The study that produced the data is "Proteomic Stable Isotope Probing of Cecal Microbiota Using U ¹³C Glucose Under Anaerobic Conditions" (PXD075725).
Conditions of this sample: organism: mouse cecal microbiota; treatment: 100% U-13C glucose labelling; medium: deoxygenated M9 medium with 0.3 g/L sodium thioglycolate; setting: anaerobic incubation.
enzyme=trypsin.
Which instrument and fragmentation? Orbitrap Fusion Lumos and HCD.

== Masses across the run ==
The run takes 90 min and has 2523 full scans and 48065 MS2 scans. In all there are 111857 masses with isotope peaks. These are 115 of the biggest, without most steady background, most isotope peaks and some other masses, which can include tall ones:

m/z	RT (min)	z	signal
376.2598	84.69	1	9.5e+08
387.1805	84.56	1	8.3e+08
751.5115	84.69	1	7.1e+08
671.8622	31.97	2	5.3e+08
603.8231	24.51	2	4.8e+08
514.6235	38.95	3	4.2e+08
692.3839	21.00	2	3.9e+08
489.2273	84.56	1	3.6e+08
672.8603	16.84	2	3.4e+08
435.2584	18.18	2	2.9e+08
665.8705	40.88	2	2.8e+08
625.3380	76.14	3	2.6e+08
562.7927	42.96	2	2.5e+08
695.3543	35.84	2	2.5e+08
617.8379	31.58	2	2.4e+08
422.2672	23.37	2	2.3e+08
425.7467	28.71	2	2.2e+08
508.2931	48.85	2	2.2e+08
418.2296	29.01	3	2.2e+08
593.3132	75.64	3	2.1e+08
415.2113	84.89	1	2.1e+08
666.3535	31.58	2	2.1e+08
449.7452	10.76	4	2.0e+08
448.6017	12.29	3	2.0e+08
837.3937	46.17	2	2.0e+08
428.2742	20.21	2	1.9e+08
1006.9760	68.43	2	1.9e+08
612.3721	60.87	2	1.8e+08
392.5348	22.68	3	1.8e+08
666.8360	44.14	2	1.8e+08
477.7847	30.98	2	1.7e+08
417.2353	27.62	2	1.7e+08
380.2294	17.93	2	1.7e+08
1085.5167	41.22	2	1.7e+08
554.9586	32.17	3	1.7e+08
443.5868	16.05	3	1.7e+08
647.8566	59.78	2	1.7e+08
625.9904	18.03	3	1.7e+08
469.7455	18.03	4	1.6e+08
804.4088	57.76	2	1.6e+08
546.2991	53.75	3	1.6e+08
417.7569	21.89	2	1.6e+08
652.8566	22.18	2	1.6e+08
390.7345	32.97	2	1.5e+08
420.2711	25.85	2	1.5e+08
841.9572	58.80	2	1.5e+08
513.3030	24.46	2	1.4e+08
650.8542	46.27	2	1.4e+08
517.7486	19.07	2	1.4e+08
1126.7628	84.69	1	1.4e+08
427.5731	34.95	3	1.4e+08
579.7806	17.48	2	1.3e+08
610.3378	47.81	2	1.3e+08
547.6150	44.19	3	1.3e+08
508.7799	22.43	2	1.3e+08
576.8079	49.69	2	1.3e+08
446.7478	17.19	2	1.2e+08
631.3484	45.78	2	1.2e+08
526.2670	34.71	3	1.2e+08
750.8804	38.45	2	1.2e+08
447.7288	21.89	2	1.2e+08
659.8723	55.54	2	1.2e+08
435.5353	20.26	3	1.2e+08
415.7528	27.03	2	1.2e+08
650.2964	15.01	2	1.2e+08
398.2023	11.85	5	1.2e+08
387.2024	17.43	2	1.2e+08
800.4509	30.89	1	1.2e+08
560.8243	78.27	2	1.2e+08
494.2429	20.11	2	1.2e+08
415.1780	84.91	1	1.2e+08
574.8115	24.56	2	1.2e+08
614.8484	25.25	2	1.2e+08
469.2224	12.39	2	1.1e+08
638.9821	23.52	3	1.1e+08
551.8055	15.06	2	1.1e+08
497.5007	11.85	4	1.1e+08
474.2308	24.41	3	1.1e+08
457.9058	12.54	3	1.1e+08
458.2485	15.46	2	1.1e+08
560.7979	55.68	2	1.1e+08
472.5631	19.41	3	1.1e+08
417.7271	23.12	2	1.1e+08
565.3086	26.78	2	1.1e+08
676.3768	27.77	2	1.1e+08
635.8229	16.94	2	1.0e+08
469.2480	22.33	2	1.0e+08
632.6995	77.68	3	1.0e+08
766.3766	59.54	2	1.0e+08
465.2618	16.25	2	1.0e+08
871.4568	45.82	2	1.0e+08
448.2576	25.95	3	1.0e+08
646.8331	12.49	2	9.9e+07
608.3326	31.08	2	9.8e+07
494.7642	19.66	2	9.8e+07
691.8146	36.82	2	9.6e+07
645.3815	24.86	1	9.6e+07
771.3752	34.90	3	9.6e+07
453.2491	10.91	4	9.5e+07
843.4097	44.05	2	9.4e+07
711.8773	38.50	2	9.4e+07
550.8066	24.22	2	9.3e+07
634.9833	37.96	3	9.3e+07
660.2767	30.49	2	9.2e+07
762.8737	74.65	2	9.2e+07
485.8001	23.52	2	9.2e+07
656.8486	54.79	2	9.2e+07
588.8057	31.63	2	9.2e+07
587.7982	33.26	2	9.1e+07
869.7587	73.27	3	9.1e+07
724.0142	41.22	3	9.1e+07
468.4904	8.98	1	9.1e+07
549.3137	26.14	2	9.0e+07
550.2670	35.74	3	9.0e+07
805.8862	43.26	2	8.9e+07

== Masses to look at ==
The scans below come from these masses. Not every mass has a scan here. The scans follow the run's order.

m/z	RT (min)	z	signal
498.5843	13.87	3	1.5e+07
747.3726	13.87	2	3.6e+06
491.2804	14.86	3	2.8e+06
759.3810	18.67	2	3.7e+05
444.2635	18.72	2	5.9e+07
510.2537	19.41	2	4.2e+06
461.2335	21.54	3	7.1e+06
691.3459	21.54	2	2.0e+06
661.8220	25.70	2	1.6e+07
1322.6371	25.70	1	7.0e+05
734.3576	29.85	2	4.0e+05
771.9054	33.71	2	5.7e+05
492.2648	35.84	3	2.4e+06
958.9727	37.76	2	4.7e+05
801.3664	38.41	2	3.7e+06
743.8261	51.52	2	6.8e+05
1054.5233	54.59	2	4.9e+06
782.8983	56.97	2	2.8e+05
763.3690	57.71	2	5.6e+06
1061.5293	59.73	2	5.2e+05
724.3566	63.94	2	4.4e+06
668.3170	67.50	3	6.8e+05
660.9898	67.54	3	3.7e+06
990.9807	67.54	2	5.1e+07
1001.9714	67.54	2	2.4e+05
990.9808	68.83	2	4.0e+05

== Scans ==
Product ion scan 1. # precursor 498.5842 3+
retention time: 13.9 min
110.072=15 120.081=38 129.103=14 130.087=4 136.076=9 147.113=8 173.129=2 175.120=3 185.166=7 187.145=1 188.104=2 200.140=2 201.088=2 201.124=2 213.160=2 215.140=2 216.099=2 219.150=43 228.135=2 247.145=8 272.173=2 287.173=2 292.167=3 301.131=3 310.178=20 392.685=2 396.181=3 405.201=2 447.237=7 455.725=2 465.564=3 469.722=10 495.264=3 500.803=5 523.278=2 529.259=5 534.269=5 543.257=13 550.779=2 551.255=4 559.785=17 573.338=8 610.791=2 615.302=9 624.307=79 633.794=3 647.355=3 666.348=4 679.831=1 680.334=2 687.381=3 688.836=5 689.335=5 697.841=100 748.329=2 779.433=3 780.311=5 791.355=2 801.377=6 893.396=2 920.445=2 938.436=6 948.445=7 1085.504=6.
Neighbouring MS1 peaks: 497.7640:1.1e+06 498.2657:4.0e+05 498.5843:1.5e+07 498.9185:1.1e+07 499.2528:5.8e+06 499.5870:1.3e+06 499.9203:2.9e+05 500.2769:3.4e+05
Sequences that fit:
1. VFEERGESIHYK (confidence 0.99)
Assignments:
110.072=15(imm H) 120.081=38(imm F) 129.103=14(y1-H2O) 130.087=4(y1-NH3) 136.076=9(imm Y) 147.113=8(y1) 173.129=2(internal-SI-CO) 175.120=3(?) 185.166=7(?) 187.145=1(?) 188.104=2(?) 200.140=2(?) 201.088=2(?) 201.124=2(internal-SI) 213.160=2(?) 215.140=2(?) 216.099=2(?) 219.150=43(a2) 228.135=2(?) 247.145=8(b2) 272.173=2(?) 287.173=2(?) 292.167=3(y2-H2O) 301.131=3(internal-HY) 310.178=20(y2) 392.685=2(?) 396.181=3(?) 405.201=2(?) 447.237=7(y3) 455.725=2(?) 465.564=3(y11(3+)) 469.722=10(?) 495.264=3(y8(2+)) 500.803=5(?) 523.278=2(?) 529.259=5(?) 534.269=5(?) 543.257=13(?) 550.779=2(y9-H2O(2+)) 551.255=4(?) 559.785=17(y9(2+)) 573.338=8(?) 610.791=2(?) 615.302=9(y10-H2O(2+)) 624.307=79(y10(2+)) 633.794=3(?) 647.355=3(y5) 666.348=4(?) 679.831=1(?) 680.334=2(?) 687.381=3(?) 688.836=5(y11-H2O(2+)) 689.335=5(y11-H2O(2+) M+1) 697.841=100(y11(2+)) 748.329=2(?) 779.433=3(?) 780.311=5(?) 791.355=2(?) 801.377=6(?) 893.396=2(?) 920.445=2(?) 938.436=6(?) 948.445=7(?) 1085.504=6(?).

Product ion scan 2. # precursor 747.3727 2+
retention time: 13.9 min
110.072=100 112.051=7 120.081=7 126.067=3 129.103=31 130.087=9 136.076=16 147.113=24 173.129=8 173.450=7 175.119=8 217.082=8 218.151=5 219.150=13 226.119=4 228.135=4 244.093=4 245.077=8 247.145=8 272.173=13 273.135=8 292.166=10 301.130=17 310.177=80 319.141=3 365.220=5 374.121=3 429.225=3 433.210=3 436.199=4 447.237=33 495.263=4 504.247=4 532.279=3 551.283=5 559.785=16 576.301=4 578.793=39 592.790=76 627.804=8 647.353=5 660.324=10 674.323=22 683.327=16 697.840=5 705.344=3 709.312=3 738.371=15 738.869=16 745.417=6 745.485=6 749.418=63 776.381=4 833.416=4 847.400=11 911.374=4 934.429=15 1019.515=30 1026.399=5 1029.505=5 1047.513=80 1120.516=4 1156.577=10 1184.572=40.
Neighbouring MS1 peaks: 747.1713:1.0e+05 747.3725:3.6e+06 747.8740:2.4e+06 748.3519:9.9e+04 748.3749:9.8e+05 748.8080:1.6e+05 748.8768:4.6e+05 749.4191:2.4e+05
Same neutral mass as scan 1, at another charge and at about the same time. Recurring here: that scan's b2, y1, y2, y3, y5, y8(2+), y9(2+) and y11(2+).
Sequences that fit:
1. VFEERGESIHYK (confidence 0.99)
Assignments:
110.072=100(imm H) 112.051=7(?) 120.081=7(imm F) 126.067=3(?) 129.103=31(y1-H2O) 130.087=9(y1-NH3) 136.076=16(imm Y) 147.113=24(y1) 173.129=8(?) 173.450=7(?) 175.119=8(?) 217.082=8(internal-ES) 218.151=5(?) 219.150=13(a2) 226.119=4(?) 228.135=4(?) 244.093=4(?) 245.077=8(?) 247.145=8(b2) 272.173=13(?) 273.135=8(internal-HY-CO) 292.166=10(y2-H2O) 301.130=17(internal-HY) 310.177=80(y2) 319.141=3(?) 365.220=5(?) 374.121=3(?) 429.225=3(y3-H2O) 433.210=3(?) 436.199=4(?) 447.237=33(y3) 495.263=4(y8(2+)) 504.247=4(?) 532.279=3(?) 551.283=5(?) 559.785=16(y9(2+)) 576.301=4(?) 578.793=39(?) 592.790=76(b10(2+)) 627.804=8(?) 647.353=5(y5) 660.324=10(?) 674.323=22(b11(2+)) 683.327=16(?) 697.840=5(y11(2+)) 705.344=3(?) 709.312=3(?) 738.371=15(parent-H2O(2+)) 738.869=16(parent-H2O(2+) M+1) 745.417=6(?) 745.485=6(?) 749.418=63(?) 776.381=4(?) 833.416=4(y7) 847.400=11(b7) 911.374=4(?) 934.429=15(b8) 1019.515=30(a9) 1026.399=5(?) 1029.505=5(b9-H2O) 1047.513=80(b9) 1120.516=4(?) 1156.577=10(a10) 1184.572=40(b10).

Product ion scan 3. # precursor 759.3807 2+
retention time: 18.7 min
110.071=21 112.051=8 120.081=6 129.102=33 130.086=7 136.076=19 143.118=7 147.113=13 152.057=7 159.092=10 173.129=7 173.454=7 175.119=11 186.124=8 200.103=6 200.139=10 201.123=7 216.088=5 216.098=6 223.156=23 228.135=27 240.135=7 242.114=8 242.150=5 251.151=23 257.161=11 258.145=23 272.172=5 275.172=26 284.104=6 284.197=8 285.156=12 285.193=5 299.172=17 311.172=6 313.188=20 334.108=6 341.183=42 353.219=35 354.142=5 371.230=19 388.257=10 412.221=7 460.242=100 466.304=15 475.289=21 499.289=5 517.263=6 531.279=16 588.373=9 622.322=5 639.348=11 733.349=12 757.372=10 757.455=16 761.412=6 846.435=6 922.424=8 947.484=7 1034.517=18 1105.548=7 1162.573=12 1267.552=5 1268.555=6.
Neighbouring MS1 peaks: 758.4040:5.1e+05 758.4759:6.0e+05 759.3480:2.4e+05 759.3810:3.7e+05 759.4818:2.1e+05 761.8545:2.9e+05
Sequences that fit:
1. LNGAGASTLTAEEQR (confidence 0.99)
Assignments:
110.071=21(?) 112.051=8(?) 120.081=6(?) 129.102=33(?) 130.086=7(?) 136.076=19(?) 143.118=7(?) 147.113=13(?) 152.057=7(?) 159.092=10(?) 173.129=7(?) 173.454=7(?) 175.119=11(y1) 186.124=8(?) 200.103=6(?) 200.139=10(a2) 201.123=7(?) 216.088=5(?) 216.098=6(?) 223.156=23(?) 228.135=27(b2) 240.135=7(?) 242.114=8(?) 242.150=5(?) 251.151=23(?) 257.161=11(a3) 258.145=23(?) 272.172=5(?) 275.172=26(?) 284.104=6(?) 284.197=8(?) 285.156=12(b3) 285.193=5(?) 299.172=17(?) 311.172=6(?) 313.188=20(?) 334.108=6(?) 341.183=42(?) 353.219=35(?) 354.142=5(?) 371.230=19(?) 388.257=10(?) 412.221=7(?) 460.242=100(?) 466.304=15(?) 475.289=21(?) 499.289=5(?) 517.263=6(?) 531.279=16(?) 588.373=9(?) 622.322=5(?) 639.348=11(?) 733.349=12(y6) 757.372=10(?) 757.455=16(?) 761.412=6(?) 846.435=6(y7) 922.424=8(?) 947.484=7(y8) 1034.517=18(y9) 1105.548=7(y10) 1162.573=12(y11) 1267.552=5(?) 1268.555=6(?).

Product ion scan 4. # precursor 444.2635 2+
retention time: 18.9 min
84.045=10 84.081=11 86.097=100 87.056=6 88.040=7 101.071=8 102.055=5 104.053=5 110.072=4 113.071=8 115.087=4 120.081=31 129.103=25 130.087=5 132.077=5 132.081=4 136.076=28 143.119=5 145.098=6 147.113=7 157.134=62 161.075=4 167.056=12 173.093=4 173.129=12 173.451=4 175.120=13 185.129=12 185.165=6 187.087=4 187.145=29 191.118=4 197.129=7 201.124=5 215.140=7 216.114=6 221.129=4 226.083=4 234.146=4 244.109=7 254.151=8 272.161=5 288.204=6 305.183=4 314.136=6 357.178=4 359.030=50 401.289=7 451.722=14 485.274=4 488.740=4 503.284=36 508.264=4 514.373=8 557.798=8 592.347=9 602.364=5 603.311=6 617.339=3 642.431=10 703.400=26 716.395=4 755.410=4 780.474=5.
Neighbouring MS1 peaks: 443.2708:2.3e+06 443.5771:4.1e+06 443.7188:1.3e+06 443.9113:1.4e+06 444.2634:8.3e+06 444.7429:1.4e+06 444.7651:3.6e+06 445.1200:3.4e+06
Sequences that fit: unidentified

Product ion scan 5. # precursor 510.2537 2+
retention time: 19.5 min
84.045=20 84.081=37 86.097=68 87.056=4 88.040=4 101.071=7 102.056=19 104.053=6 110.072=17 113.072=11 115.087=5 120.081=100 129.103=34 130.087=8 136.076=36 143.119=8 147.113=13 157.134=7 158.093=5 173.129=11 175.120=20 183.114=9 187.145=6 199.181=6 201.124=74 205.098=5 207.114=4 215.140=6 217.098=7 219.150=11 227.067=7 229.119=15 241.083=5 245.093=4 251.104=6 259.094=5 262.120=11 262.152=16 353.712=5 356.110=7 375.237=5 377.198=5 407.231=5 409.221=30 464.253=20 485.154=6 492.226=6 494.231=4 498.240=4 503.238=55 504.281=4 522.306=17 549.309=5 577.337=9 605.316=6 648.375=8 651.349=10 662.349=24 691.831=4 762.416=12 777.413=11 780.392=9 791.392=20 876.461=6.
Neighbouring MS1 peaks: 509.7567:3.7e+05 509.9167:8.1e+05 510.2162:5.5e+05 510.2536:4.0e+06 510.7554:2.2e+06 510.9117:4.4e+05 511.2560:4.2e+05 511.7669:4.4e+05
Sequences that fit:
1. DLEGTELSR (confidence 0.99)
Assignments:
84.045=20(imm E-H2O) 84.081=37(?) 86.097=68(imm L/I) 87.056=4(?) 88.040=4(a1) 101.071=7(?) 102.056=19(imm E) 104.053=6(?) 110.072=17(?) 113.072=11(?) 115.087=5(?) 120.081=100(?) 129.103=34(?) 130.087=8(?) 136.076=36(?) 143.119=8(?) 147.113=13(?) 157.134=7(?) 158.093=5(y1-NH3) 173.129=11(?) 175.120=20(y1) 183.114=9(?) 187.145=6(?) 199.181=6(?) 201.124=74(a2) 205.098=5(?) 207.114=4(?) 215.140=6(?) 217.098=7(?) 219.150=11(?) 227.067=7(?) 229.119=15(b2) 241.083=5(?) 245.093=4(?) 251.104=6(?) 259.094=5(?) 262.120=11(?) 262.152=16(y2) 353.712=5(?) 356.110=7(?) 375.237=5(y3) 377.198=5(?) 407.231=5(?) 409.221=30(?) 464.253=20(?) 485.154=6(?) 492.226=6(?) 494.231=4(?) 498.240=4(?) 503.238=55(?) 504.281=4(y4) 522.306=17(?) 549.309=5(?) 577.337=9(?) 605.316=6(?) 648.375=8(?) 651.349=10(?) 662.349=24(y6) 691.831=4(?) 762.416=12(?) 777.413=11(?) 780.392=9(?) 791.392=20(y7) 876.461=6(?).

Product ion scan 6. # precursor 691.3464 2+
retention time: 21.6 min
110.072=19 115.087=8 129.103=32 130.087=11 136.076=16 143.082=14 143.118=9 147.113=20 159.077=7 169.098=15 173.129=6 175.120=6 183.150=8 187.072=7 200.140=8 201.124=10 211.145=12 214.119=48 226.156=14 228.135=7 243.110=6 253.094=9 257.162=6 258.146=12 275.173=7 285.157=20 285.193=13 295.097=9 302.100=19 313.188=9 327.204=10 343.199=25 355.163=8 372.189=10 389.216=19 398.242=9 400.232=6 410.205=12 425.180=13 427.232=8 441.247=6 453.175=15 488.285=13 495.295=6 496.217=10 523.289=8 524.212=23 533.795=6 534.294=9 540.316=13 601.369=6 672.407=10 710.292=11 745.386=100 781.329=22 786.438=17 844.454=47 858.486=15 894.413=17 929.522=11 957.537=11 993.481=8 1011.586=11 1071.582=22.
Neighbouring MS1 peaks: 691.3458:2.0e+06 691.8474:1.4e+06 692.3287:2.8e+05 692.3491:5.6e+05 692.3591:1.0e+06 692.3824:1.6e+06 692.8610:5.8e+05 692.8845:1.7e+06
Sequences that fit:
1. AEDHAWAIVNQK (confidence 0.99)
Assignments:
110.072=19(imm H) 115.087=8(?) 129.103=32(y1-H2O) 130.087=11(y1-NH3) 136.076=16(?) 143.082=14(?) 143.118=9(?) 147.113=20(y1) 159.077=7(?) 169.098=15(?) 173.129=6(?) 175.120=6(?) 183.150=8(?) 187.072=7(?) 200.140=8(?) 201.124=10(?) 211.145=12(?) 214.119=48(?) 226.156=14(?) 228.135=7(?) 243.110=6(?) 253.094=9(?) 257.162=6(y2-H2O) 258.146=12(y2-NH3) 275.173=7(y2) 285.157=20(?) 285.193=13(?) 295.097=9(?) 302.100=19(?) 313.188=9(?) 327.204=10(internal-IVN) 343.199=25(?) 355.163=8(?) 372.189=10(y3-NH3) 389.216=19(y3) 398.242=9(internal-AIVN) 400.232=6(?) 410.205=12(?) 425.180=13(a4) 427.232=8(?) 441.247=6(?) 453.175=15(b4) 488.285=13(y4) 495.295=6(?) 496.217=10(a5) 523.289=8(?) 524.212=23(b5) 533.795=6(y9(2+)) 534.294=9(?) 540.316=13(?) 601.369=6(y5) 672.407=10(y6) 710.292=11(b6) 745.386=100(?) 781.329=22(b7) 786.438=17(?) 844.454=47(?) 858.486=15(y7) 894.413=17(b8) 929.522=11(y8) 957.537=11(?) 993.481=8(b9) 1011.586=11(?) 1071.582=22(?).

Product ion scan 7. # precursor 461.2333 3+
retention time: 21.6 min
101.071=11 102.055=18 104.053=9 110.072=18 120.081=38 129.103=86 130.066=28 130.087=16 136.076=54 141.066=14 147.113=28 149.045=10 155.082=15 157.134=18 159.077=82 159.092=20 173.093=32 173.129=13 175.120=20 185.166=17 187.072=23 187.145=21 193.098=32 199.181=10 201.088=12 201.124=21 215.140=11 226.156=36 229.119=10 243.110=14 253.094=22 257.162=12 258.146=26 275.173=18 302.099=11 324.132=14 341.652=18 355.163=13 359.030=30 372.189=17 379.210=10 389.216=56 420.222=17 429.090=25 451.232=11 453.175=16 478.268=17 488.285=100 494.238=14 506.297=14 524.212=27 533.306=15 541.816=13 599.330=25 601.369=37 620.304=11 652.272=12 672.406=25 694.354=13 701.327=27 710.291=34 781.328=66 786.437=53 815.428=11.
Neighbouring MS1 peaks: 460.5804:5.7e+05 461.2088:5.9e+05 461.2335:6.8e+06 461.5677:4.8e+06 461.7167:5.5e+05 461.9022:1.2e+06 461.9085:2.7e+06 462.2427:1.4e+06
Same neutral mass as scan 6, at another charge and at about the same time. Recurring here: scan 6's b6, b7, y1, y2, y3, y4, y5 and y6.
Sequences that fit:
1. AEDHAWAIVNQK (confidence 0.99)
Assignments:
101.071=11(imm Q) 102.055=18(imm E) 104.053=9(?) 110.072=18(imm H) 120.081=38(?) 129.103=86(y1-H2O) 130.066=28(?) 130.087=16(y1-NH3) 136.076=54(?) 141.066=14(?) 147.113=28(y1) 149.045=10(?) 155.082=15(?) 157.134=18(?) 159.077=82(?) 159.092=20(imm W) 173.093=32(a2) 173.129=13(?) 175.120=20(?) 185.166=17(?) 187.072=23(?) 187.145=21(?) 193.098=32(?) 199.181=10(?) 201.088=12(b2) 201.124=21(?) 215.140=11(?) 226.156=36(?) 229.119=10(?) 243.110=14(?) 253.094=22(?) 257.162=12(y2-H2O) 258.146=26(y2-NH3) 275.173=18(y2) 302.099=11(?) 324.132=14(internal-DHA) 341.652=18(?) 355.163=13(?) 359.030=30(?) 372.189=17(y3-NH3) 379.210=10(?) 389.216=56(y3) 420.222=17(?) 429.090=25(?) 451.232=11(?) 453.175=16(b4) 478.268=17(?) 488.285=100(y4) 494.238=14(?) 506.297=14(?) 524.212=27(b5) 533.306=15(?) 541.816=13(?) 599.330=25(?) 601.369=37(y5) 620.304=11(?) 652.272=12(?) 672.406=25(y6) 694.354=13(?) 701.327=27(?) 710.291=34(b6) 781.328=66(b7) 786.437=53(?) 815.428=11(?).

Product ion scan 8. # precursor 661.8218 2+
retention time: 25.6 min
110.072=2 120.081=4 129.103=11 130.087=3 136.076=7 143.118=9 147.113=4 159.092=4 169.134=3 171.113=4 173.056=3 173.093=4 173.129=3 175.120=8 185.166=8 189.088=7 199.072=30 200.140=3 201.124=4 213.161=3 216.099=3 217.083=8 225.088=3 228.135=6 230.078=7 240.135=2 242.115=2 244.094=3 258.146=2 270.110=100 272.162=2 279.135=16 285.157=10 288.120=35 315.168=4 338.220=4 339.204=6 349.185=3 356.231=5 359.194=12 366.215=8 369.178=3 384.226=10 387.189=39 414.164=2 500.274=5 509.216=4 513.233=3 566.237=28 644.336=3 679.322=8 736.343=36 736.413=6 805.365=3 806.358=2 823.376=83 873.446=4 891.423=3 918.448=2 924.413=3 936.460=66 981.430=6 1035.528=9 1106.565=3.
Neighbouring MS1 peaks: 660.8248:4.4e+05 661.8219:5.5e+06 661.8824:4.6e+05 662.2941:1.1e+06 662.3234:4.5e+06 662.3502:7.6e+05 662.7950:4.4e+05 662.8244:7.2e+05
Sequences that fit:
1. DTAVISGIGC(+57.02)SSR (confidence 0.99)
Assignments:
110.072=2(?) 120.081=4(?) 129.103=11(?) 130.087=3(?) 136.076=7(?) 143.118=9(internal-AV-CO) 147.113=4(?) 159.092=4(?) 169.134=3(?) 171.113=4(internal-AV) 173.056=3(?) 173.093=4(internal-TA) 173.129=3(internal-IS-CO) 175.120=8(y1) 185.166=8(internal-VI-CO) 189.088=7(a2) 199.072=30(b2-H2O) 200.140=3(?) 201.124=4(internal-IS) 213.161=3(internal-VI) 216.099=3(?) 217.083=8(b2) 225.088=3(?) 228.135=6(internal-GIG) 230.078=7(?) 240.135=2(internal-ISG-H2O) 242.115=2(?) 244.094=3(?) 258.146=2(internal-ISG) 270.110=100(b3-H2O) 272.162=2(internal-TAV) 279.135=16(?) 285.157=10(?) 288.120=35(b3) 315.168=4(internal-SGIG) 338.220=4(?) 339.204=6(?) 349.185=3(y3) 356.231=5(?) 359.194=12(a4) 366.215=8(?) 369.178=3(b4-H2O) 384.226=10(?) 387.189=39(b4) 414.164=2(?) 500.274=5(b5) 509.216=4(y4) 513.233=3(?) 566.237=28(y5) 644.336=3(?) 679.322=8(y6) 736.343=36(y7) 736.413=6(?) 805.365=3(y8-H2O) 806.358=2(?) 823.376=83(y8) 873.446=4(?) 891.423=3(?) 918.448=2(y9-H2O) 924.413=3(?) 936.460=66(y9) 981.430=6(?) 1035.528=9(y10) 1106.565=3(y11).

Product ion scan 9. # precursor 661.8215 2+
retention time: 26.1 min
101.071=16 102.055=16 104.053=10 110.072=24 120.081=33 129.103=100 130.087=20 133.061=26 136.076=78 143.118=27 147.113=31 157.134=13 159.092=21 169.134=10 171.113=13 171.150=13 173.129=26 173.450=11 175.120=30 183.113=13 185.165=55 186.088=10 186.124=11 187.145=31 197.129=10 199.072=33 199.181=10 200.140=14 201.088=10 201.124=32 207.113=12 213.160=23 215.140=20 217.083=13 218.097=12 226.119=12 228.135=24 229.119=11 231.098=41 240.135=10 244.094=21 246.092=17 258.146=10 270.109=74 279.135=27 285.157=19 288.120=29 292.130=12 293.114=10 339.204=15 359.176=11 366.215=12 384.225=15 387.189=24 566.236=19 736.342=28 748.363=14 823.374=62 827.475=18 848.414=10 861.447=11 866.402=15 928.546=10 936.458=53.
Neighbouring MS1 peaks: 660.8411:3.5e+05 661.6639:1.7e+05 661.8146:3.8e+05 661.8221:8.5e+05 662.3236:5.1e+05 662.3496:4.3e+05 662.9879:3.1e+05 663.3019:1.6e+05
Same precursor as scan 8 and at about the same time. The peaks in common include that scan's b2, b3, b4, y1, y5, y7, y8 and y9.
Sequences that fit:
1. DTAVISGIGC(+57.02)SSR (confidence 0.99)
Assignments:
101.071=16(?) 102.055=16(?) 104.053=10(?) 110.072=24(?) 120.081=33(?) 129.103=100(?) 130.087=20(?) 133.061=26(?) 136.076=78(?) 143.118=27(?) 147.113=31(?) 157.134=13(?) 159.092=21(?) 169.134=10(?) 171.113=13(?) 171.150=13(?) 173.129=26(?) 173.450=11(?) 175.120=30(y1) 183.113=13(?) 185.165=55(?) 186.088=10(?) 186.124=11(?) 187.145=31(?) 197.129=10(?) 199.072=33(b2-H2O) 199.181=10(?) 200.140=14(?) 201.088=10(?) 201.124=32(?) 207.113=12(?) 213.160=23(?) 215.140=20(?) 217.083=13(b2) 218.097=12(?) 226.119=12(?) 228.135=24(internal-GIG) 229.119=11(?) 231.098=41(?) 240.135=10(internal-ISG-H2O) 244.094=21(?) 246.092=17(?) 258.146=10(internal-ISG) 270.109=74(b3-H2O) 279.135=27(?) 285.157=19(?) 288.120=29(b3) 292.130=12(?) 293.114=10(?) 339.204=15(?) 359.176=11(?) 366.215=12(?) 384.225=15(?) 387.189=24(b4) 566.236=19(y5) 736.342=28(y7) 748.363=14(?) 823.374=62(y8) 827.475=18(?) 848.414=10(?) 861.447=11(?) 866.402=15(?) 928.546=10(?) 936.458=53(y9).

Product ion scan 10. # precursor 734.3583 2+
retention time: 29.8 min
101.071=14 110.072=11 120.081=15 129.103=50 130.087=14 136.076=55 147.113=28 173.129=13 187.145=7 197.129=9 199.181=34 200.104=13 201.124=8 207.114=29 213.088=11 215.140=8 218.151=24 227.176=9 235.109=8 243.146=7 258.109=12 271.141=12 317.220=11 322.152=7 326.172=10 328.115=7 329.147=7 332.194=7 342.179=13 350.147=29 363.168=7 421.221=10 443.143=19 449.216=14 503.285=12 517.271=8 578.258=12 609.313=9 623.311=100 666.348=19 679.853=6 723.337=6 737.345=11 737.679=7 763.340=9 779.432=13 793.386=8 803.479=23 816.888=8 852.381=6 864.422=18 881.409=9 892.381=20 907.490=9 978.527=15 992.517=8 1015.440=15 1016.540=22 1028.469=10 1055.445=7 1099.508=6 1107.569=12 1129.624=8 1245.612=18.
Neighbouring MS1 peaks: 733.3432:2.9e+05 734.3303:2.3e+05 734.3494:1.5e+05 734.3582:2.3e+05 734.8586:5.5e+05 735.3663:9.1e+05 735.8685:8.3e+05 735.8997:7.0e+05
Sequences that fit: no reliable match

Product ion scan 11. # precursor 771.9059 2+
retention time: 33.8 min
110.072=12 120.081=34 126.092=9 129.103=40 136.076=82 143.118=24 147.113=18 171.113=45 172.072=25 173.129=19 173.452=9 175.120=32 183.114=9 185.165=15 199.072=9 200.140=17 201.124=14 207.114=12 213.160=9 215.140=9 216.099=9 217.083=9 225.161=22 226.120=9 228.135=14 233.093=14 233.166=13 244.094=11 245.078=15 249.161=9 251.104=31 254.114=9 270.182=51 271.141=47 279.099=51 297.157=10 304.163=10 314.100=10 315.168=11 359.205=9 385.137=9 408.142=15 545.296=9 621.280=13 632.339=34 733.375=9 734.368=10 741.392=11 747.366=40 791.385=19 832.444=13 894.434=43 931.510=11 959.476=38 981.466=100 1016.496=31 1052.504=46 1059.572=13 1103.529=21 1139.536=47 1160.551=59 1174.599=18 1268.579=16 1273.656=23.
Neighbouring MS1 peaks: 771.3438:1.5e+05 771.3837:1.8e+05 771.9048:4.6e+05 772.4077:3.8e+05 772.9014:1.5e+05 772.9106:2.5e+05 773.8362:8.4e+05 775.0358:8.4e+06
Sequences that fit: no peptide assigned

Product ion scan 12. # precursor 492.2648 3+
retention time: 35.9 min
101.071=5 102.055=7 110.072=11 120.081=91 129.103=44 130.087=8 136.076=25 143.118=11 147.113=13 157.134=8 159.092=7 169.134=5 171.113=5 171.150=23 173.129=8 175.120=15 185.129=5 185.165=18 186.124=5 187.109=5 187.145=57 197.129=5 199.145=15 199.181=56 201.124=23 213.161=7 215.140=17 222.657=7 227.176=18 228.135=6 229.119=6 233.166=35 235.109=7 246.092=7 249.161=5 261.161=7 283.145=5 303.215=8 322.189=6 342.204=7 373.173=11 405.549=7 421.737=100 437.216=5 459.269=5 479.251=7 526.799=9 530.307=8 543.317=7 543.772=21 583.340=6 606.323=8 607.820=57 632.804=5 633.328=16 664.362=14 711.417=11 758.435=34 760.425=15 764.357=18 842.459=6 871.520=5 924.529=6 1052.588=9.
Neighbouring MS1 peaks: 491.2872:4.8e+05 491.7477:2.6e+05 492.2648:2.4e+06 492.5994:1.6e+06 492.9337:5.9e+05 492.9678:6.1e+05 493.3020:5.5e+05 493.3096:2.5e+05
Sequences that fit:
1. FLKEDPWDRLR (confidence 0.99)
Assignments:
101.071=5(?) 102.055=7(imm E) 110.072=11(?) 120.081=91(imm F) 129.103=44(?) 130.087=8(?) 136.076=25(?) 143.118=11(?) 147.113=13(?) 157.134=8(?) 159.092=7(imm W) 169.134=5(?) 171.113=5(?) 171.150=23(?) 173.129=8(?) 175.120=15(y1) 185.129=5(?) 185.165=18(?) 186.124=5(b3-H2O(2+)) 187.109=5(?) 187.145=57(?) 197.129=5(?) 199.145=15(?) 199.181=56(?) 201.124=23(?) 213.161=7(?) 215.140=17(?) 222.657=7(y3(2+)) 227.176=18(?) 228.135=6(?) 229.119=6(?) 233.166=35(a2) 235.109=7(?) 246.092=7(?) 249.161=5(?) 261.161=7(b2) 283.145=5(?) 303.215=8(?) 322.189=6(?) 342.204=7(?) 373.173=11(internal-KED) 405.549=7(y9(3+)) 421.737=100(y6(2+)) 437.216=5(?) 459.269=5(?) 479.251=7(y7(2+)) 526.799=9(?) 530.307=8(?) 543.317=7(?) 543.772=21(y8(2+)) 583.340=6(?) 606.323=8(?) 607.820=57(y9(2+)) 632.804=5(?) 633.328=16(b5) 664.362=14(y10(2+)) 711.417=11(?) 758.435=34(?) 760.425=15(?) 764.357=18(?) 842.459=6(y6) 871.520=5(?) 924.529=6(?) 1052.588=9(?).

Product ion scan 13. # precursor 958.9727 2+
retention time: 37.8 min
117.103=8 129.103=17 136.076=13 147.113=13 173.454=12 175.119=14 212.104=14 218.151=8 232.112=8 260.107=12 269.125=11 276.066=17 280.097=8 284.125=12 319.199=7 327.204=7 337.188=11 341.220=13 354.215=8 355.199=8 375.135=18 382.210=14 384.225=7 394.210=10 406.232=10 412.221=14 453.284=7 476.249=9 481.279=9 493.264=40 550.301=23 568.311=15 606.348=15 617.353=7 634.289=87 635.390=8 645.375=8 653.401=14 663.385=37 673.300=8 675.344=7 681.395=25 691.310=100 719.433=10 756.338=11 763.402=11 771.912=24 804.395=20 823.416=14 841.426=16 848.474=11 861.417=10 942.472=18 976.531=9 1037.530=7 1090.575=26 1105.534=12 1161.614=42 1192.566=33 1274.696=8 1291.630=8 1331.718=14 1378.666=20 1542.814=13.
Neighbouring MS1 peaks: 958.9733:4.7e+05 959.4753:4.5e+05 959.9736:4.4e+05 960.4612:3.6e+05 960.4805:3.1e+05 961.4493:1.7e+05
Sequences that fit:
1. VC(+57.02)DPNGLANQELISSTAK (confidence 0.99)
Assignments:
117.103=8(?) 129.103=17(y1-H2O) 136.076=13(?) 147.113=13(y1) 173.454=12(?) 175.119=14(?) 212.104=14(?) 218.151=8(y2) 232.112=8(a2) 260.107=12(b2) 269.125=11(internal-PNG) 276.066=17(?) 280.097=8(?) 284.125=12(?) 319.199=7(y3) 327.204=7(?) 337.188=11(?) 341.220=13(?) 354.215=8(?) 355.199=8(?) 375.135=18(b3) 382.210=14(internal-PNGL) 384.225=7(?) 394.210=10(?) 406.232=10(y4) 412.221=14(?) 453.284=7(?) 476.249=9(?) 481.279=9(?) 493.264=40(y5) 550.301=23(?) 568.311=15(?) 606.348=15(y6) 617.353=7(?) 634.289=87(?) 635.390=8(?) 645.375=8(?) 653.401=14(?) 663.385=37(?) 673.300=8(?) 675.344=7(?) 681.395=25(?) 691.310=100(?) 719.433=10(y7) 756.338=11(b7) 763.402=11(y15-NH3(2+)) 771.912=24(y15(2+)) 804.395=20(?) 823.416=14(?) 841.426=16(?) 848.474=11(y8) 861.417=10(?) 942.472=18(?) 976.531=9(y9) 1037.530=7(?) 1090.575=26(y10) 1105.534=12(?) 1161.614=42(y11) 1192.566=33(?) 1274.696=8(y12) 1291.630=8(?) 1331.718=14(y13) 1378.666=20(?) 1542.814=13(y15).

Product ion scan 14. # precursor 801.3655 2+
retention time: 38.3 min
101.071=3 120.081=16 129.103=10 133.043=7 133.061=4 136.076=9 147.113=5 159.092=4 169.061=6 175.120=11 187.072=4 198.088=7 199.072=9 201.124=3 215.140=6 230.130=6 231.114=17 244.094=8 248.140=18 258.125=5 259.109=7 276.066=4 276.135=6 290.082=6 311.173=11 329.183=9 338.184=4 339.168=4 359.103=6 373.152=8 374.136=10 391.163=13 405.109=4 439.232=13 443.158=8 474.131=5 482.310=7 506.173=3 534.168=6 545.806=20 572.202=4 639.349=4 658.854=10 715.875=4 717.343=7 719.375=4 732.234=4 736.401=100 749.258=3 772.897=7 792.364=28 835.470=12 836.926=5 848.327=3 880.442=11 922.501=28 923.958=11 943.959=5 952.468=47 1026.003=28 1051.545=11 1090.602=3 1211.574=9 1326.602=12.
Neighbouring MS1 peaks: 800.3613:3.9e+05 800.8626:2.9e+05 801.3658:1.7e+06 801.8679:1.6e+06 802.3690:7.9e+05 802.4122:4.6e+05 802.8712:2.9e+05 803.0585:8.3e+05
Sequences that fit:
1. QFDC(+57.02)ESVPTVTYR (confidence 0.99)
Assignments:
101.071=3(a1) 120.081=16(imm F) 129.103=10(?) 133.043=7(imm C(cam)) 133.061=4(?) 136.076=9(imm Y) 147.113=5(?) 159.092=4(?) 169.061=6(?) 175.120=11(y1) 187.072=4(?) 198.088=7(?) 199.072=9(?) 201.124=3(internal-TV) 215.140=6(?) 230.130=6(?) 231.114=17(?) 244.094=8(?) 248.140=18(a2) 258.125=5(b2-H2O) 259.109=7(b2-NH3) 276.066=4(internal-DC(+57.02)) 276.135=6(b2) 290.082=6(internal-C(+57.02)E) 311.173=11(?) 329.183=9(?) 338.184=4(y2) 339.168=4(?) 359.103=6(?) 373.152=8(b3-H2O) 374.136=10(b3-NH3) 391.163=13(b3) 405.109=4(internal-DC(+57.02)E) 439.232=13(y3) 443.158=8(?) 474.131=5(?) 482.310=7(?) 506.173=3(?) 534.168=6(b4-NH3) 545.806=20(?) 572.202=4(?) 639.349=4(y5) 658.854=10(?) 715.875=4(?) 717.343=7(?) 719.375=4(y6-NH3) 732.234=4(?) 736.401=100(y6) 749.258=3(b6-H2O) 772.897=7(?) 792.364=28(parent-H2O(2+)) 835.470=12(y7) 836.926=5(?) 848.327=3(b7-H2O) 880.442=11(?) 922.501=28(y8) 923.958=11(?) 943.959=5(?) 952.468=47(?) 1026.003=28(?) 1051.545=11(y9) 1090.602=3(?) 1211.574=9(y10) 1326.602=12(y11).

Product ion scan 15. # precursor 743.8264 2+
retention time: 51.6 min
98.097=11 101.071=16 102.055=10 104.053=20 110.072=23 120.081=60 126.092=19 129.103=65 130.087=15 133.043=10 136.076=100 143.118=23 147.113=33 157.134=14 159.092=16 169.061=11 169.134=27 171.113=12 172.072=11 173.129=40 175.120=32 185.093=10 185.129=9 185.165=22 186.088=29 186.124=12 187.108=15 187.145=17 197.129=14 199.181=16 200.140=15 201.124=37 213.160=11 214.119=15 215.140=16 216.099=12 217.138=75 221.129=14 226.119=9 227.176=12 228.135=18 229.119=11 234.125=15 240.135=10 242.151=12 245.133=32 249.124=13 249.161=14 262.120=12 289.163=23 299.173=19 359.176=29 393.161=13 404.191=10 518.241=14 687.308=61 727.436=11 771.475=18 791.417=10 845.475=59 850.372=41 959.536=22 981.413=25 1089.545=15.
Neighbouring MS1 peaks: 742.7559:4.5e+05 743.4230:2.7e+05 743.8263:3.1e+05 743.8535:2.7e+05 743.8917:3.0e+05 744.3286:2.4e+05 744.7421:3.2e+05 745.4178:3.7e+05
Sequences that fit:
1. MINFMYPADDNR (confidence 0.99)
Assignments:
98.097=11(?) 101.071=16(?) 102.055=10(?) 104.053=20(imm M) 110.072=23(?) 120.081=60(imm F) 126.092=19(?) 129.103=65(?) 130.087=15(?) 133.043=10(?) 136.076=100(imm Y) 143.118=23(?) 147.113=33(?) 157.134=14(?) 159.092=16(?) 169.061=11(?) 169.134=27(?) 171.113=12(?) 172.072=11(?) 173.129=40(?) 175.120=32(y1) 185.093=10(?) 185.129=9(?) 185.165=22(?) 186.088=29(?) 186.124=12(?) 187.108=15(?) 187.145=17(?) 197.129=14(?) 199.181=16(?) 200.140=15(?) 201.124=37(?) 213.160=11(?) 214.119=15(?) 215.140=16(?) 216.099=12(?) 217.138=75(a2) 221.129=14(?) 226.119=9(?) 227.176=12(?) 228.135=18(?) 229.119=11(?) 234.125=15(?) 240.135=10(?) 242.151=12(?) 245.133=32(b2) 249.124=13(?) 249.161=14(?) 262.120=12(?) 289.163=23(y2) 299.173=19(?) 359.176=29(b3) 393.161=13(internal-NFM) 404.191=10(y3) 518.241=14(?) 687.308=61(y6) 727.436=11(?) 771.475=18(?) 791.417=10(?) 845.475=59(?) 850.372=41(y7) 959.536=22(?) 981.413=25(y8) 1089.545=15(?).

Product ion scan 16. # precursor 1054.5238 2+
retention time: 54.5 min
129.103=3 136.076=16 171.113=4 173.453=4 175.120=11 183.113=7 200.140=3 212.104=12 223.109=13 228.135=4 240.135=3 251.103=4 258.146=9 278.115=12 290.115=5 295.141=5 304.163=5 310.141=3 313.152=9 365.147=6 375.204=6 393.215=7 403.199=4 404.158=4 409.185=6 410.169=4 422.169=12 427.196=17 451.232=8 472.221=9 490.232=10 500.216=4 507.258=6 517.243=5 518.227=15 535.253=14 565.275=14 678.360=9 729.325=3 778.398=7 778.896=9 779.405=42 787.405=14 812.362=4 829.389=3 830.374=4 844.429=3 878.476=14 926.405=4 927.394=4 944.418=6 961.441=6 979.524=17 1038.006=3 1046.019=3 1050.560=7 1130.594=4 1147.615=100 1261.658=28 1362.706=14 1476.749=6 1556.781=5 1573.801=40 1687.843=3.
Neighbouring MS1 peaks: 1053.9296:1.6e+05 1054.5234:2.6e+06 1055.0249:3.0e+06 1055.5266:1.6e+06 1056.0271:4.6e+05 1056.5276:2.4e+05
Sequences that fit:
1. IGSYNPNTNPATVTLNFER (confidence 0.99)
Assignments:
129.103=3(?) 136.076=16(imm Y) 171.113=4(b2) 173.453=4(?) 175.120=11(y1) 183.113=7(?) 200.140=3(internal-LN-CO) 212.104=12(internal-NP) 223.109=13(internal-SY-CO) 228.135=4(internal-LN) 240.135=3(b3-H2O) 251.103=4(internal-SY) 258.146=9(b3) 278.115=12(internal-YN) 290.115=5(?) 295.141=5(internal-PNT-H2O) 304.163=5(y2) 310.141=3(?) 313.152=9(internal-PNT) 365.147=6(internal-SYN) 375.204=6(internal-LNF) 393.215=7(?) 403.199=4(b4-H2O) 404.158=4(?) 409.185=6(?) 410.169=4(?) 422.169=12(internal-GSYN) 427.196=17(internal-NPNT) 451.232=8(y3) 472.221=9(?) 490.232=10(?) 500.216=4(?) 507.258=6(a5) 517.243=5(b5-H2O) 518.227=15(b5-NH3) 535.253=14(b5) 565.275=14(y4) 678.360=9(y5) 729.325=3(b7-NH3) 778.398=7(y14-H2O(2+)) 778.896=9(y14-NH3(2+)) 779.405=42(y6) 787.405=14(y14(2+)) 812.362=4(?) 829.389=3(b8-H2O) 830.374=4(b8-NH3) 844.429=3(y15(2+)) 878.476=14(y7) 926.405=4(?) 927.394=4(?) 944.418=6(b9-NH3) 961.441=6(b9) 979.524=17(y8) 1038.006=3(?) 1046.019=3(parent-NH3(2+)) 1050.560=7(y9) 1130.594=4(y10-NH3) 1147.615=100(y10) 1261.658=28(y11) 1362.706=14(y12) 1476.749=6(y13) 1556.781=5(y14-NH3) 1573.801=40(y14) 1687.843=3(y15).

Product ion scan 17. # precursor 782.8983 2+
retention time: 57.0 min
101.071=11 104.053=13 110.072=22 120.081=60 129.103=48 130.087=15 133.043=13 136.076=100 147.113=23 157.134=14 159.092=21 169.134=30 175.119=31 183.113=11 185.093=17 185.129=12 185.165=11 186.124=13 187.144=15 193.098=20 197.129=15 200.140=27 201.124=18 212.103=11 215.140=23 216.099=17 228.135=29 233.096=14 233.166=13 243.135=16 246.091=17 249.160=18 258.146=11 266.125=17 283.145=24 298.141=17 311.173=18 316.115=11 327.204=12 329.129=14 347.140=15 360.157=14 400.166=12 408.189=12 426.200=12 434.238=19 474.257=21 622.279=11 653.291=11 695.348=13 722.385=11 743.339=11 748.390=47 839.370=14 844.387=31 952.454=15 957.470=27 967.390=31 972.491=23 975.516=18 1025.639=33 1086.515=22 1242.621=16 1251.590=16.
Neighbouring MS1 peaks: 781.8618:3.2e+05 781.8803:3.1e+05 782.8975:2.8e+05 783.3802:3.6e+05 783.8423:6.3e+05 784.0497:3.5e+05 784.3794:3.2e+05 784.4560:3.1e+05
Sequences that fit:
1. VSEIYIEWAPTEK (confidence 0.60)
Assignments:
101.071=11(?) 104.053=13(?) 110.072=22(?) 120.081=60(?) 129.103=48(y1-H2O) 130.087=15(y1-NH3) 133.043=13(?) 136.076=100(imm Y) 147.113=23(y1) 157.134=14(?) 159.092=21(imm W) 169.134=30(?) 175.119=31(?) 183.113=11(?) 185.093=17(?) 185.129=12(?) 185.165=11(?) 186.124=13(?) 187.144=15(?) 193.098=20(?) 197.129=15(?) 200.140=27(?) 201.124=18(?) 212.103=11(?) 215.140=23(?) 216.099=17(?) 228.135=29(?) 233.096=14(?) 233.166=13(?) 243.135=16(?) 246.091=17(?) 249.160=18(?) 258.146=11(y2-H2O) 266.125=17(?) 283.145=24(?) 298.141=17(b3-H2O) 311.173=18(?) 316.115=11(?) 327.204=12(?) 329.129=14(?) 347.140=15(?) 360.157=14(?) 400.166=12(?) 408.189=12(?) 426.200=12(?) 434.238=19(?) 474.257=21(y4) 622.279=11(?) 653.291=11(?) 695.348=13(?) 722.385=11(?) 743.339=11(?) 748.390=47(?) 839.370=14(?) 844.387=31(?) 952.454=15(?) 957.470=27(?) 967.390=31(?) 972.491=23(?) 975.516=18(?) 1025.639=33(?) 1086.515=22(?) 1242.621=16(?) 1251.590=16(?).

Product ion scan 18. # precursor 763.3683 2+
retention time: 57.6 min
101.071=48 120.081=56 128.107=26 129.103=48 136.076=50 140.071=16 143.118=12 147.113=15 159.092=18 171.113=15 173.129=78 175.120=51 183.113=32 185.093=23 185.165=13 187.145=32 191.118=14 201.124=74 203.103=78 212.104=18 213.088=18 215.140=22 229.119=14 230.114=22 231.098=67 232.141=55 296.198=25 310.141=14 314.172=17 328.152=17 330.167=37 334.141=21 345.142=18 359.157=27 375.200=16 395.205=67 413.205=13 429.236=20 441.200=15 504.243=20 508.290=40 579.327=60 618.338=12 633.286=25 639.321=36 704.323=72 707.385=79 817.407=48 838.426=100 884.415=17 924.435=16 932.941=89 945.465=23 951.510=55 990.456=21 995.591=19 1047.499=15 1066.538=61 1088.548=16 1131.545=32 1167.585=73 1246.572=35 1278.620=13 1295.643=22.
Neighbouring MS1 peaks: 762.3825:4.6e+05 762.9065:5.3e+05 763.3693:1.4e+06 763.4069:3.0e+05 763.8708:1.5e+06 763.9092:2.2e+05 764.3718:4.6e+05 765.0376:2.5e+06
Sequences that fit:
1. TEQTDLMQALYGR (confidence 0.99)
Assignments:
101.071=48(imm Q) 120.081=56(?) 128.107=26(?) 129.103=48(?) 136.076=50(imm Y) 140.071=16(?) 143.118=12(?) 147.113=15(?) 159.092=18(?) 171.113=15(?) 173.129=78(?) 175.120=51(y1) 183.113=32(?) 185.093=23(?) 185.165=13(?) 187.145=32(?) 191.118=14(?) 201.124=74(internal-DL-CO) 203.103=78(a2) 212.104=18(internal-QT-H2O) 213.088=18(b2-H2O) 215.140=22(?) 229.119=14(internal-DL) 230.114=22(internal-QT) 231.098=67(b2) 232.141=55(y2) 296.198=25(?) 310.141=14(?) 314.172=17(?) 328.152=17(?) 330.167=37(internal-TDL) 334.141=21(?) 345.142=18(internal-QTD) 359.157=27(b3) 375.200=16(?) 395.205=67(y3) 413.205=13(?) 429.236=20(?) 441.200=15(?) 504.243=20(?) 508.290=40(y4) 579.327=60(y5) 618.338=12(?) 633.286=25(?) 639.321=36(y11-H2O(2+)) 704.323=72(?) 707.385=79(y6) 817.407=48(?) 838.426=100(y7) 884.415=17(?) 924.435=16(?) 932.941=89(?) 945.465=23(?) 951.510=55(y8) 990.456=21(?) 995.591=19(?) 1047.499=15(?) 1066.538=61(y9) 1088.548=16(?) 1131.545=32(b10) 1167.585=73(y10) 1246.572=35(?) 1278.620=13(y11-NH3) 1295.643=22(y11).

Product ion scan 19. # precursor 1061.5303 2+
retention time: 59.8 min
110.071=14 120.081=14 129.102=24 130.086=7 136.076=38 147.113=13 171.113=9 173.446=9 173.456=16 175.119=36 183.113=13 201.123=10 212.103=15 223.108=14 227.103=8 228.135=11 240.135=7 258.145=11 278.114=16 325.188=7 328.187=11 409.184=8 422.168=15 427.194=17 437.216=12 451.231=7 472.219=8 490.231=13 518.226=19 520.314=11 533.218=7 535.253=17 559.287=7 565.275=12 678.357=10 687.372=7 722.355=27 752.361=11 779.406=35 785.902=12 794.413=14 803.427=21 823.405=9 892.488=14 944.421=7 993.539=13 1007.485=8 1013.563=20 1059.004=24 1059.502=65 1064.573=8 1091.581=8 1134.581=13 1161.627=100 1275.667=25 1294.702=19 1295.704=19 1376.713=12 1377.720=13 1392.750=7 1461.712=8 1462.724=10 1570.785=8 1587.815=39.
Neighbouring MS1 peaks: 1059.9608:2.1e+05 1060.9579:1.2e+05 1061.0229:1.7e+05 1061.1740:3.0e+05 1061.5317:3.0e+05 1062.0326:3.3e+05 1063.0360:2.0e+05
Sequences that fit: unidentified

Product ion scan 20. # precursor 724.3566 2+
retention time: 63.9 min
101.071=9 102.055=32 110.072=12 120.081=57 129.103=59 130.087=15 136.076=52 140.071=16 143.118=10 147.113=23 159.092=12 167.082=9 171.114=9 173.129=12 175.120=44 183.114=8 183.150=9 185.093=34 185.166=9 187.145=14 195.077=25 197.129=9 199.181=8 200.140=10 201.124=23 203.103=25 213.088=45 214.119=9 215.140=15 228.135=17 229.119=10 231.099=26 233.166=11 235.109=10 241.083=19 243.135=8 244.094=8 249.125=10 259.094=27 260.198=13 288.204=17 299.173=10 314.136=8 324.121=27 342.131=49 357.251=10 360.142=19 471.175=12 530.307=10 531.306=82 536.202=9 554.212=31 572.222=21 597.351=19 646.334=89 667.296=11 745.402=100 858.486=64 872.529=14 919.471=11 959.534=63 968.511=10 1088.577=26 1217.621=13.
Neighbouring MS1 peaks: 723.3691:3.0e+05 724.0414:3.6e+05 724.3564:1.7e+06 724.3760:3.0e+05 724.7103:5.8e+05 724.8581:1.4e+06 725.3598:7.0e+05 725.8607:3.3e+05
Sequences that fit:
1. ETEETLVDGWLR (confidence 0.99)
Assignments:
101.071=9(?) 102.055=32(a1) 110.072=12(?) 120.081=57(?) 129.103=59(?) 130.087=15(?) 136.076=52(?) 140.071=16(?) 143.118=10(?) 147.113=23(?) 159.092=12(imm W) 167.082=9(?) 171.114=9(?) 173.129=12(?) 175.120=44(y1) 183.114=8(?) 183.150=9(?) 185.093=34(?) 185.166=9(?) 187.145=14(internal-TL-CO) 195.077=25(?) 197.129=9(internal-TL-H2O) 199.181=8(?) 200.140=10(?) 201.124=23(?) 203.103=25(a2) 213.088=45(b2-H2O) 214.119=9(?) 215.140=15(internal-TL) 228.135=17(?) 229.119=10(?) 231.099=26(b2) 233.166=11(?) 235.109=10(?) 241.083=19(internal-EE-H2O) 243.135=8(?) 244.094=8(?) 249.125=10(?) 259.094=27(internal-EE) 260.198=13(?) 288.204=17(y2) 299.173=10(?) 314.136=8(?) 324.121=27(?) 342.131=49(b3-H2O) 357.251=10(?) 360.142=19(b3) 471.175=12(b4-H2O) 530.307=10(?) 531.306=82(y4) 536.202=9(?) 554.212=31(?) 572.222=21(b5-H2O) 597.351=19(?) 646.334=89(y5) 667.296=11(?) 745.402=100(y6) 858.486=64(y7) 872.529=14(?) 919.471=11(?) 959.534=63(y8) 968.511=10(?) 1088.577=26(y9) 1217.621=13(y10).

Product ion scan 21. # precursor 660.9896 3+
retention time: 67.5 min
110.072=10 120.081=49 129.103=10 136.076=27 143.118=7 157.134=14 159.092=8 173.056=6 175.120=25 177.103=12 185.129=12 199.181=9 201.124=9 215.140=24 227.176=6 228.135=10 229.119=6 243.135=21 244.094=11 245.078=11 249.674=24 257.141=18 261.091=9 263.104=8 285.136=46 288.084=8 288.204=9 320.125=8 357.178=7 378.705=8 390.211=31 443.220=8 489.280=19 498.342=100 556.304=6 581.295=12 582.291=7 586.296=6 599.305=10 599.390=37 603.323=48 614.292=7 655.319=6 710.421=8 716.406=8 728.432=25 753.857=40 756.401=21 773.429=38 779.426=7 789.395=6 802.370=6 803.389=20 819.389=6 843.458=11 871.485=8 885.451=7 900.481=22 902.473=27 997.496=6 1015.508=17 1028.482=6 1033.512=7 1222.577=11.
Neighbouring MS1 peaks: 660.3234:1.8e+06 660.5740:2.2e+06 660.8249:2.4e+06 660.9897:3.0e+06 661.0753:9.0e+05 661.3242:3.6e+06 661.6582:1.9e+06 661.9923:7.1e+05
Sequences that fit:
1. ELLNEYGFDGDETPIIR (confidence 0.99)
Assignments:
110.072=10(?) 120.081=49(imm F) 129.103=10(?) 136.076=27(imm Y) 143.118=7(?) 157.134=14(?) 159.092=8(?) 173.056=6(internal-DG) 175.120=25(y1) 177.103=12(?) 185.129=12(?) 199.181=9(internal-LL-CO) 201.124=9(?) 215.140=24(a2) 227.176=6(internal-LL) 228.135=10(internal-LN) 229.119=6(?) 243.135=21(b2) 244.094=11(internal-NE) 245.078=11(internal-DE) 249.674=24(y4(2+)) 257.141=18(?) 261.091=9(?) 263.104=8(internal-FD) 285.136=46(?) 288.084=8(internal-DGD) 288.204=9(y2) 320.125=8(internal-GFD) 357.178=7(internal-LNE) 378.705=8(?) 390.211=31(?) 443.220=8(?) 489.280=19(?) 498.342=100(y4) 556.304=6(?) 581.295=12(b5-H2O) 582.291=7(?) 586.296=6(?) 599.305=10(b5) 599.390=37(y5) 603.323=48(?) 614.292=7(?) 655.319=6(parent-NH3(3+)) 710.421=8(y6-H2O) 716.406=8(?) 728.432=25(y6) 753.857=40(?) 756.401=21(?) 773.429=38(?) 779.426=7(?) 789.395=6(?) 802.370=6(b7-NH3) 803.389=20(?) 819.389=6(b7) 843.458=11(y7) 871.485=8(?) 885.451=7(?) 900.481=22(y8) 902.473=27(?) 997.496=6(y9-H2O) 1015.508=17(y9) 1028.482=6(?) 1033.512=7(?) 1222.577=11(?).

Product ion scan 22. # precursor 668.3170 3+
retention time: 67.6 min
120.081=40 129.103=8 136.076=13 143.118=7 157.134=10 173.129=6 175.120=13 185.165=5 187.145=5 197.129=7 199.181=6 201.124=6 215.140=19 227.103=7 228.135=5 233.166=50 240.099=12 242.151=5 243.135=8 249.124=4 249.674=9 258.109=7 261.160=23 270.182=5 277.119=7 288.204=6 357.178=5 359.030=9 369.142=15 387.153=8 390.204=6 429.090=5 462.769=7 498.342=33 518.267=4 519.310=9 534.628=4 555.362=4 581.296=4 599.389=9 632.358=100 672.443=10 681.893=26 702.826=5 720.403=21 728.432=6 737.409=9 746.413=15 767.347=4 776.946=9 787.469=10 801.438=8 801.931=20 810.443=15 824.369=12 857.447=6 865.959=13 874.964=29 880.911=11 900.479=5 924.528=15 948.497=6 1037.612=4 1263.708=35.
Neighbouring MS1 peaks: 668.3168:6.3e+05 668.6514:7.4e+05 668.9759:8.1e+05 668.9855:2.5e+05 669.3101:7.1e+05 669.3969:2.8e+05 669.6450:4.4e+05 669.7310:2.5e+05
Compared with scan 21, the neutral mass is about 21.98 Da heavier. Shared peaks include scan 21's b2, y1, y2, y4, y4(2+), y5, y6 and y8.
Sequences that fit:
1. ELLNEYGFDGDETPIIR and a sodium ion in place of a proton (+21.982 Da), position not fixed by the fragments (confidence 0.90)
Assignments:
120.081=40(imm F) 129.103=8(?) 136.076=13(imm Y) 143.118=7(?) 157.134=10(?) 173.129=6(?) 175.120=13(y1) 185.165=5(?) 187.145=5(?) 197.129=7(?) 199.181=6(?) 201.124=6(?) 215.140=19(a2) 227.103=7(?) 228.135=5(?) 233.166=50(?) 240.099=12(?) 242.151=5(?) 243.135=8(b2) 249.124=4(?) 249.674=9(y4(2+)) 258.109=7(?) 261.160=23(?) 270.182=5(?) 277.119=7(?) 288.204=6(y2) 357.178=5(internal-LNE) 359.030=9(?) 369.142=15(?) 387.153=8(?) 390.204=6(?) 429.090=5(?) 462.769=7(?) 498.342=33(y4) 518.267=4(?) 519.310=9(?) 534.628=4(?) 555.362=4(?) 581.296=4(b5-H2O) 599.389=9(y5) 632.358=100(?) 672.443=10(?) 681.893=26(?) 702.826=5(y12(2+)) 720.403=21(?) 728.432=6(y6) 737.409=9(?) 746.413=15(?) 767.347=4(y13(2+)) 776.946=9(?) 787.469=10(?) 801.438=8(?) 801.931=20(?) 810.443=15(?) 824.369=12(y14(2+)) 857.447=6(?) 865.959=13(?) 874.964=29(?) 880.911=11(y15(2+)) 900.479=5(y8) 924.528=15(?) 948.497=6(?) 1037.612=4(?) 1263.708=35(?).

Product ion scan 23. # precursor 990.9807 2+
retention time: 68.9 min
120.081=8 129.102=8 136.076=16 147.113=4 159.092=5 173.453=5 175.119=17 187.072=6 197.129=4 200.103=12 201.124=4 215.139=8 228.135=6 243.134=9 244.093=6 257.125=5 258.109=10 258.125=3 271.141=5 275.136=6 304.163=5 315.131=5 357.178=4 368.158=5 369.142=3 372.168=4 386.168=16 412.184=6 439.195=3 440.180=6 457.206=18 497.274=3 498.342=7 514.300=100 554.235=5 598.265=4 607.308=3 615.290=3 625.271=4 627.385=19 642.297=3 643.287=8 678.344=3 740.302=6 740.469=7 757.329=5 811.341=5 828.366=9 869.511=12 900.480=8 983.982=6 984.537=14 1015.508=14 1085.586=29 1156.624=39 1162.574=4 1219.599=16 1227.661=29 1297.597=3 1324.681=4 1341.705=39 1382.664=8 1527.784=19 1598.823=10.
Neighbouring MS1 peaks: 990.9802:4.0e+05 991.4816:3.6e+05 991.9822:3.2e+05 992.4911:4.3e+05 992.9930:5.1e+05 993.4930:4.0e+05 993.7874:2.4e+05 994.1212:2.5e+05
Same neutral mass as scan 21, at another charge. Recurring here: scan 21's b2, y1, y4, y8 and y9.
Sequences that fit:
1. ELLNEYGFDGDETPIIR (confidence 0.98)
Assignments:
120.081=8(imm F) 129.102=8(?) 136.076=16(imm Y) 147.113=4(?) 159.092=5(?) 173.453=5(?) 175.119=17(y1) 187.072=6(?) 197.129=4(?) 200.103=12(?) 201.124=4(?) 215.139=8(a2) 228.135=6(?) 243.134=9(b2) 244.093=6(?) 257.125=5(?) 258.109=10(?) 258.125=3(?) 271.141=5(?) 275.136=6(?) 304.163=5(?) 315.131=5(?) 357.178=4(?) 368.158=5(?) 369.142=3(?) 372.168=4(?) 386.168=16(?) 412.184=6(?) 439.195=3(?) 440.180=6(?) 457.206=18(?) 497.274=3(?) 498.342=7(y4) 514.300=100(?) 554.235=5(?) 598.265=4(?) 607.308=3(?) 615.290=3(?) 625.271=4(?) 627.385=19(?) 642.297=3(?) 643.287=8(?) 678.344=3(?) 740.302=6(?) 740.469=7(?) 757.329=5(?) 811.341=5(?) 828.366=9(?) 869.511=12(?) 900.480=8(y8) 983.982=6(?) 984.537=14(?) 1015.508=14(y9) 1085.586=29(?) 1156.624=39(?) 1162.574=4(y10) 1219.599=16(y11) 1227.661=29(?) 1297.597=3(?) 1324.681=4(?) 1341.705=39(?) 1382.664=8(y12) 1527.784=19(?) 1598.823=10(?).

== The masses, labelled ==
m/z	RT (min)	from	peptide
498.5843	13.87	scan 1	VFEERGESIHYK
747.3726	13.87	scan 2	VFEERGESIHYK
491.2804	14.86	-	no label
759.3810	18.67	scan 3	LNGAGASTLTAEEQR
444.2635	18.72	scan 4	no label
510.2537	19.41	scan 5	DLEGTELSR
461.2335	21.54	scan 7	AEDHAWAIVNQK
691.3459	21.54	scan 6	AEDHAWAIVNQK
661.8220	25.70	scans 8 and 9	DTAVISGIGC(+57.02)SSR
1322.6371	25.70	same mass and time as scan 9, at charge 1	DTAVISGIGC(+57.02)SSR
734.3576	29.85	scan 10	no label
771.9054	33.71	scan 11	no label
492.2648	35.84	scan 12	FLKEDPWDRLR
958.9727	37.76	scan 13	VC(+57.02)DPNGLANQELISSTAK
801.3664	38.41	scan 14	QFDC(+57.02)ESVPTVTYR
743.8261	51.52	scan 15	MINFMYPADDNR
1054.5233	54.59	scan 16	IGSYNPNTNPATVTLNFER
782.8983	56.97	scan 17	VSEIYIEWAPTEK (uncertain)
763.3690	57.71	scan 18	TEQTDLMQALYGR
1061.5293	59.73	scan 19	no label
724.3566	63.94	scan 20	ETEETLVDGWLR
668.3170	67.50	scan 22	ELLNEYGFDGDETPIIR plus a sodium ion in place of a proton (+21.982 Da), site not determined
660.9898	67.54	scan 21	ELLNEYGFDGDETPIIR
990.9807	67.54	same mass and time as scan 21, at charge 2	ELLNEYGFDGDETPIIR
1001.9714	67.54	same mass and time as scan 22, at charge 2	ELLNEYGFDGDETPIIR plus a sodium ion in place of a proton (+21.982 Da), site not determined
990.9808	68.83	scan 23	ELLNEYGFDGDETPIIR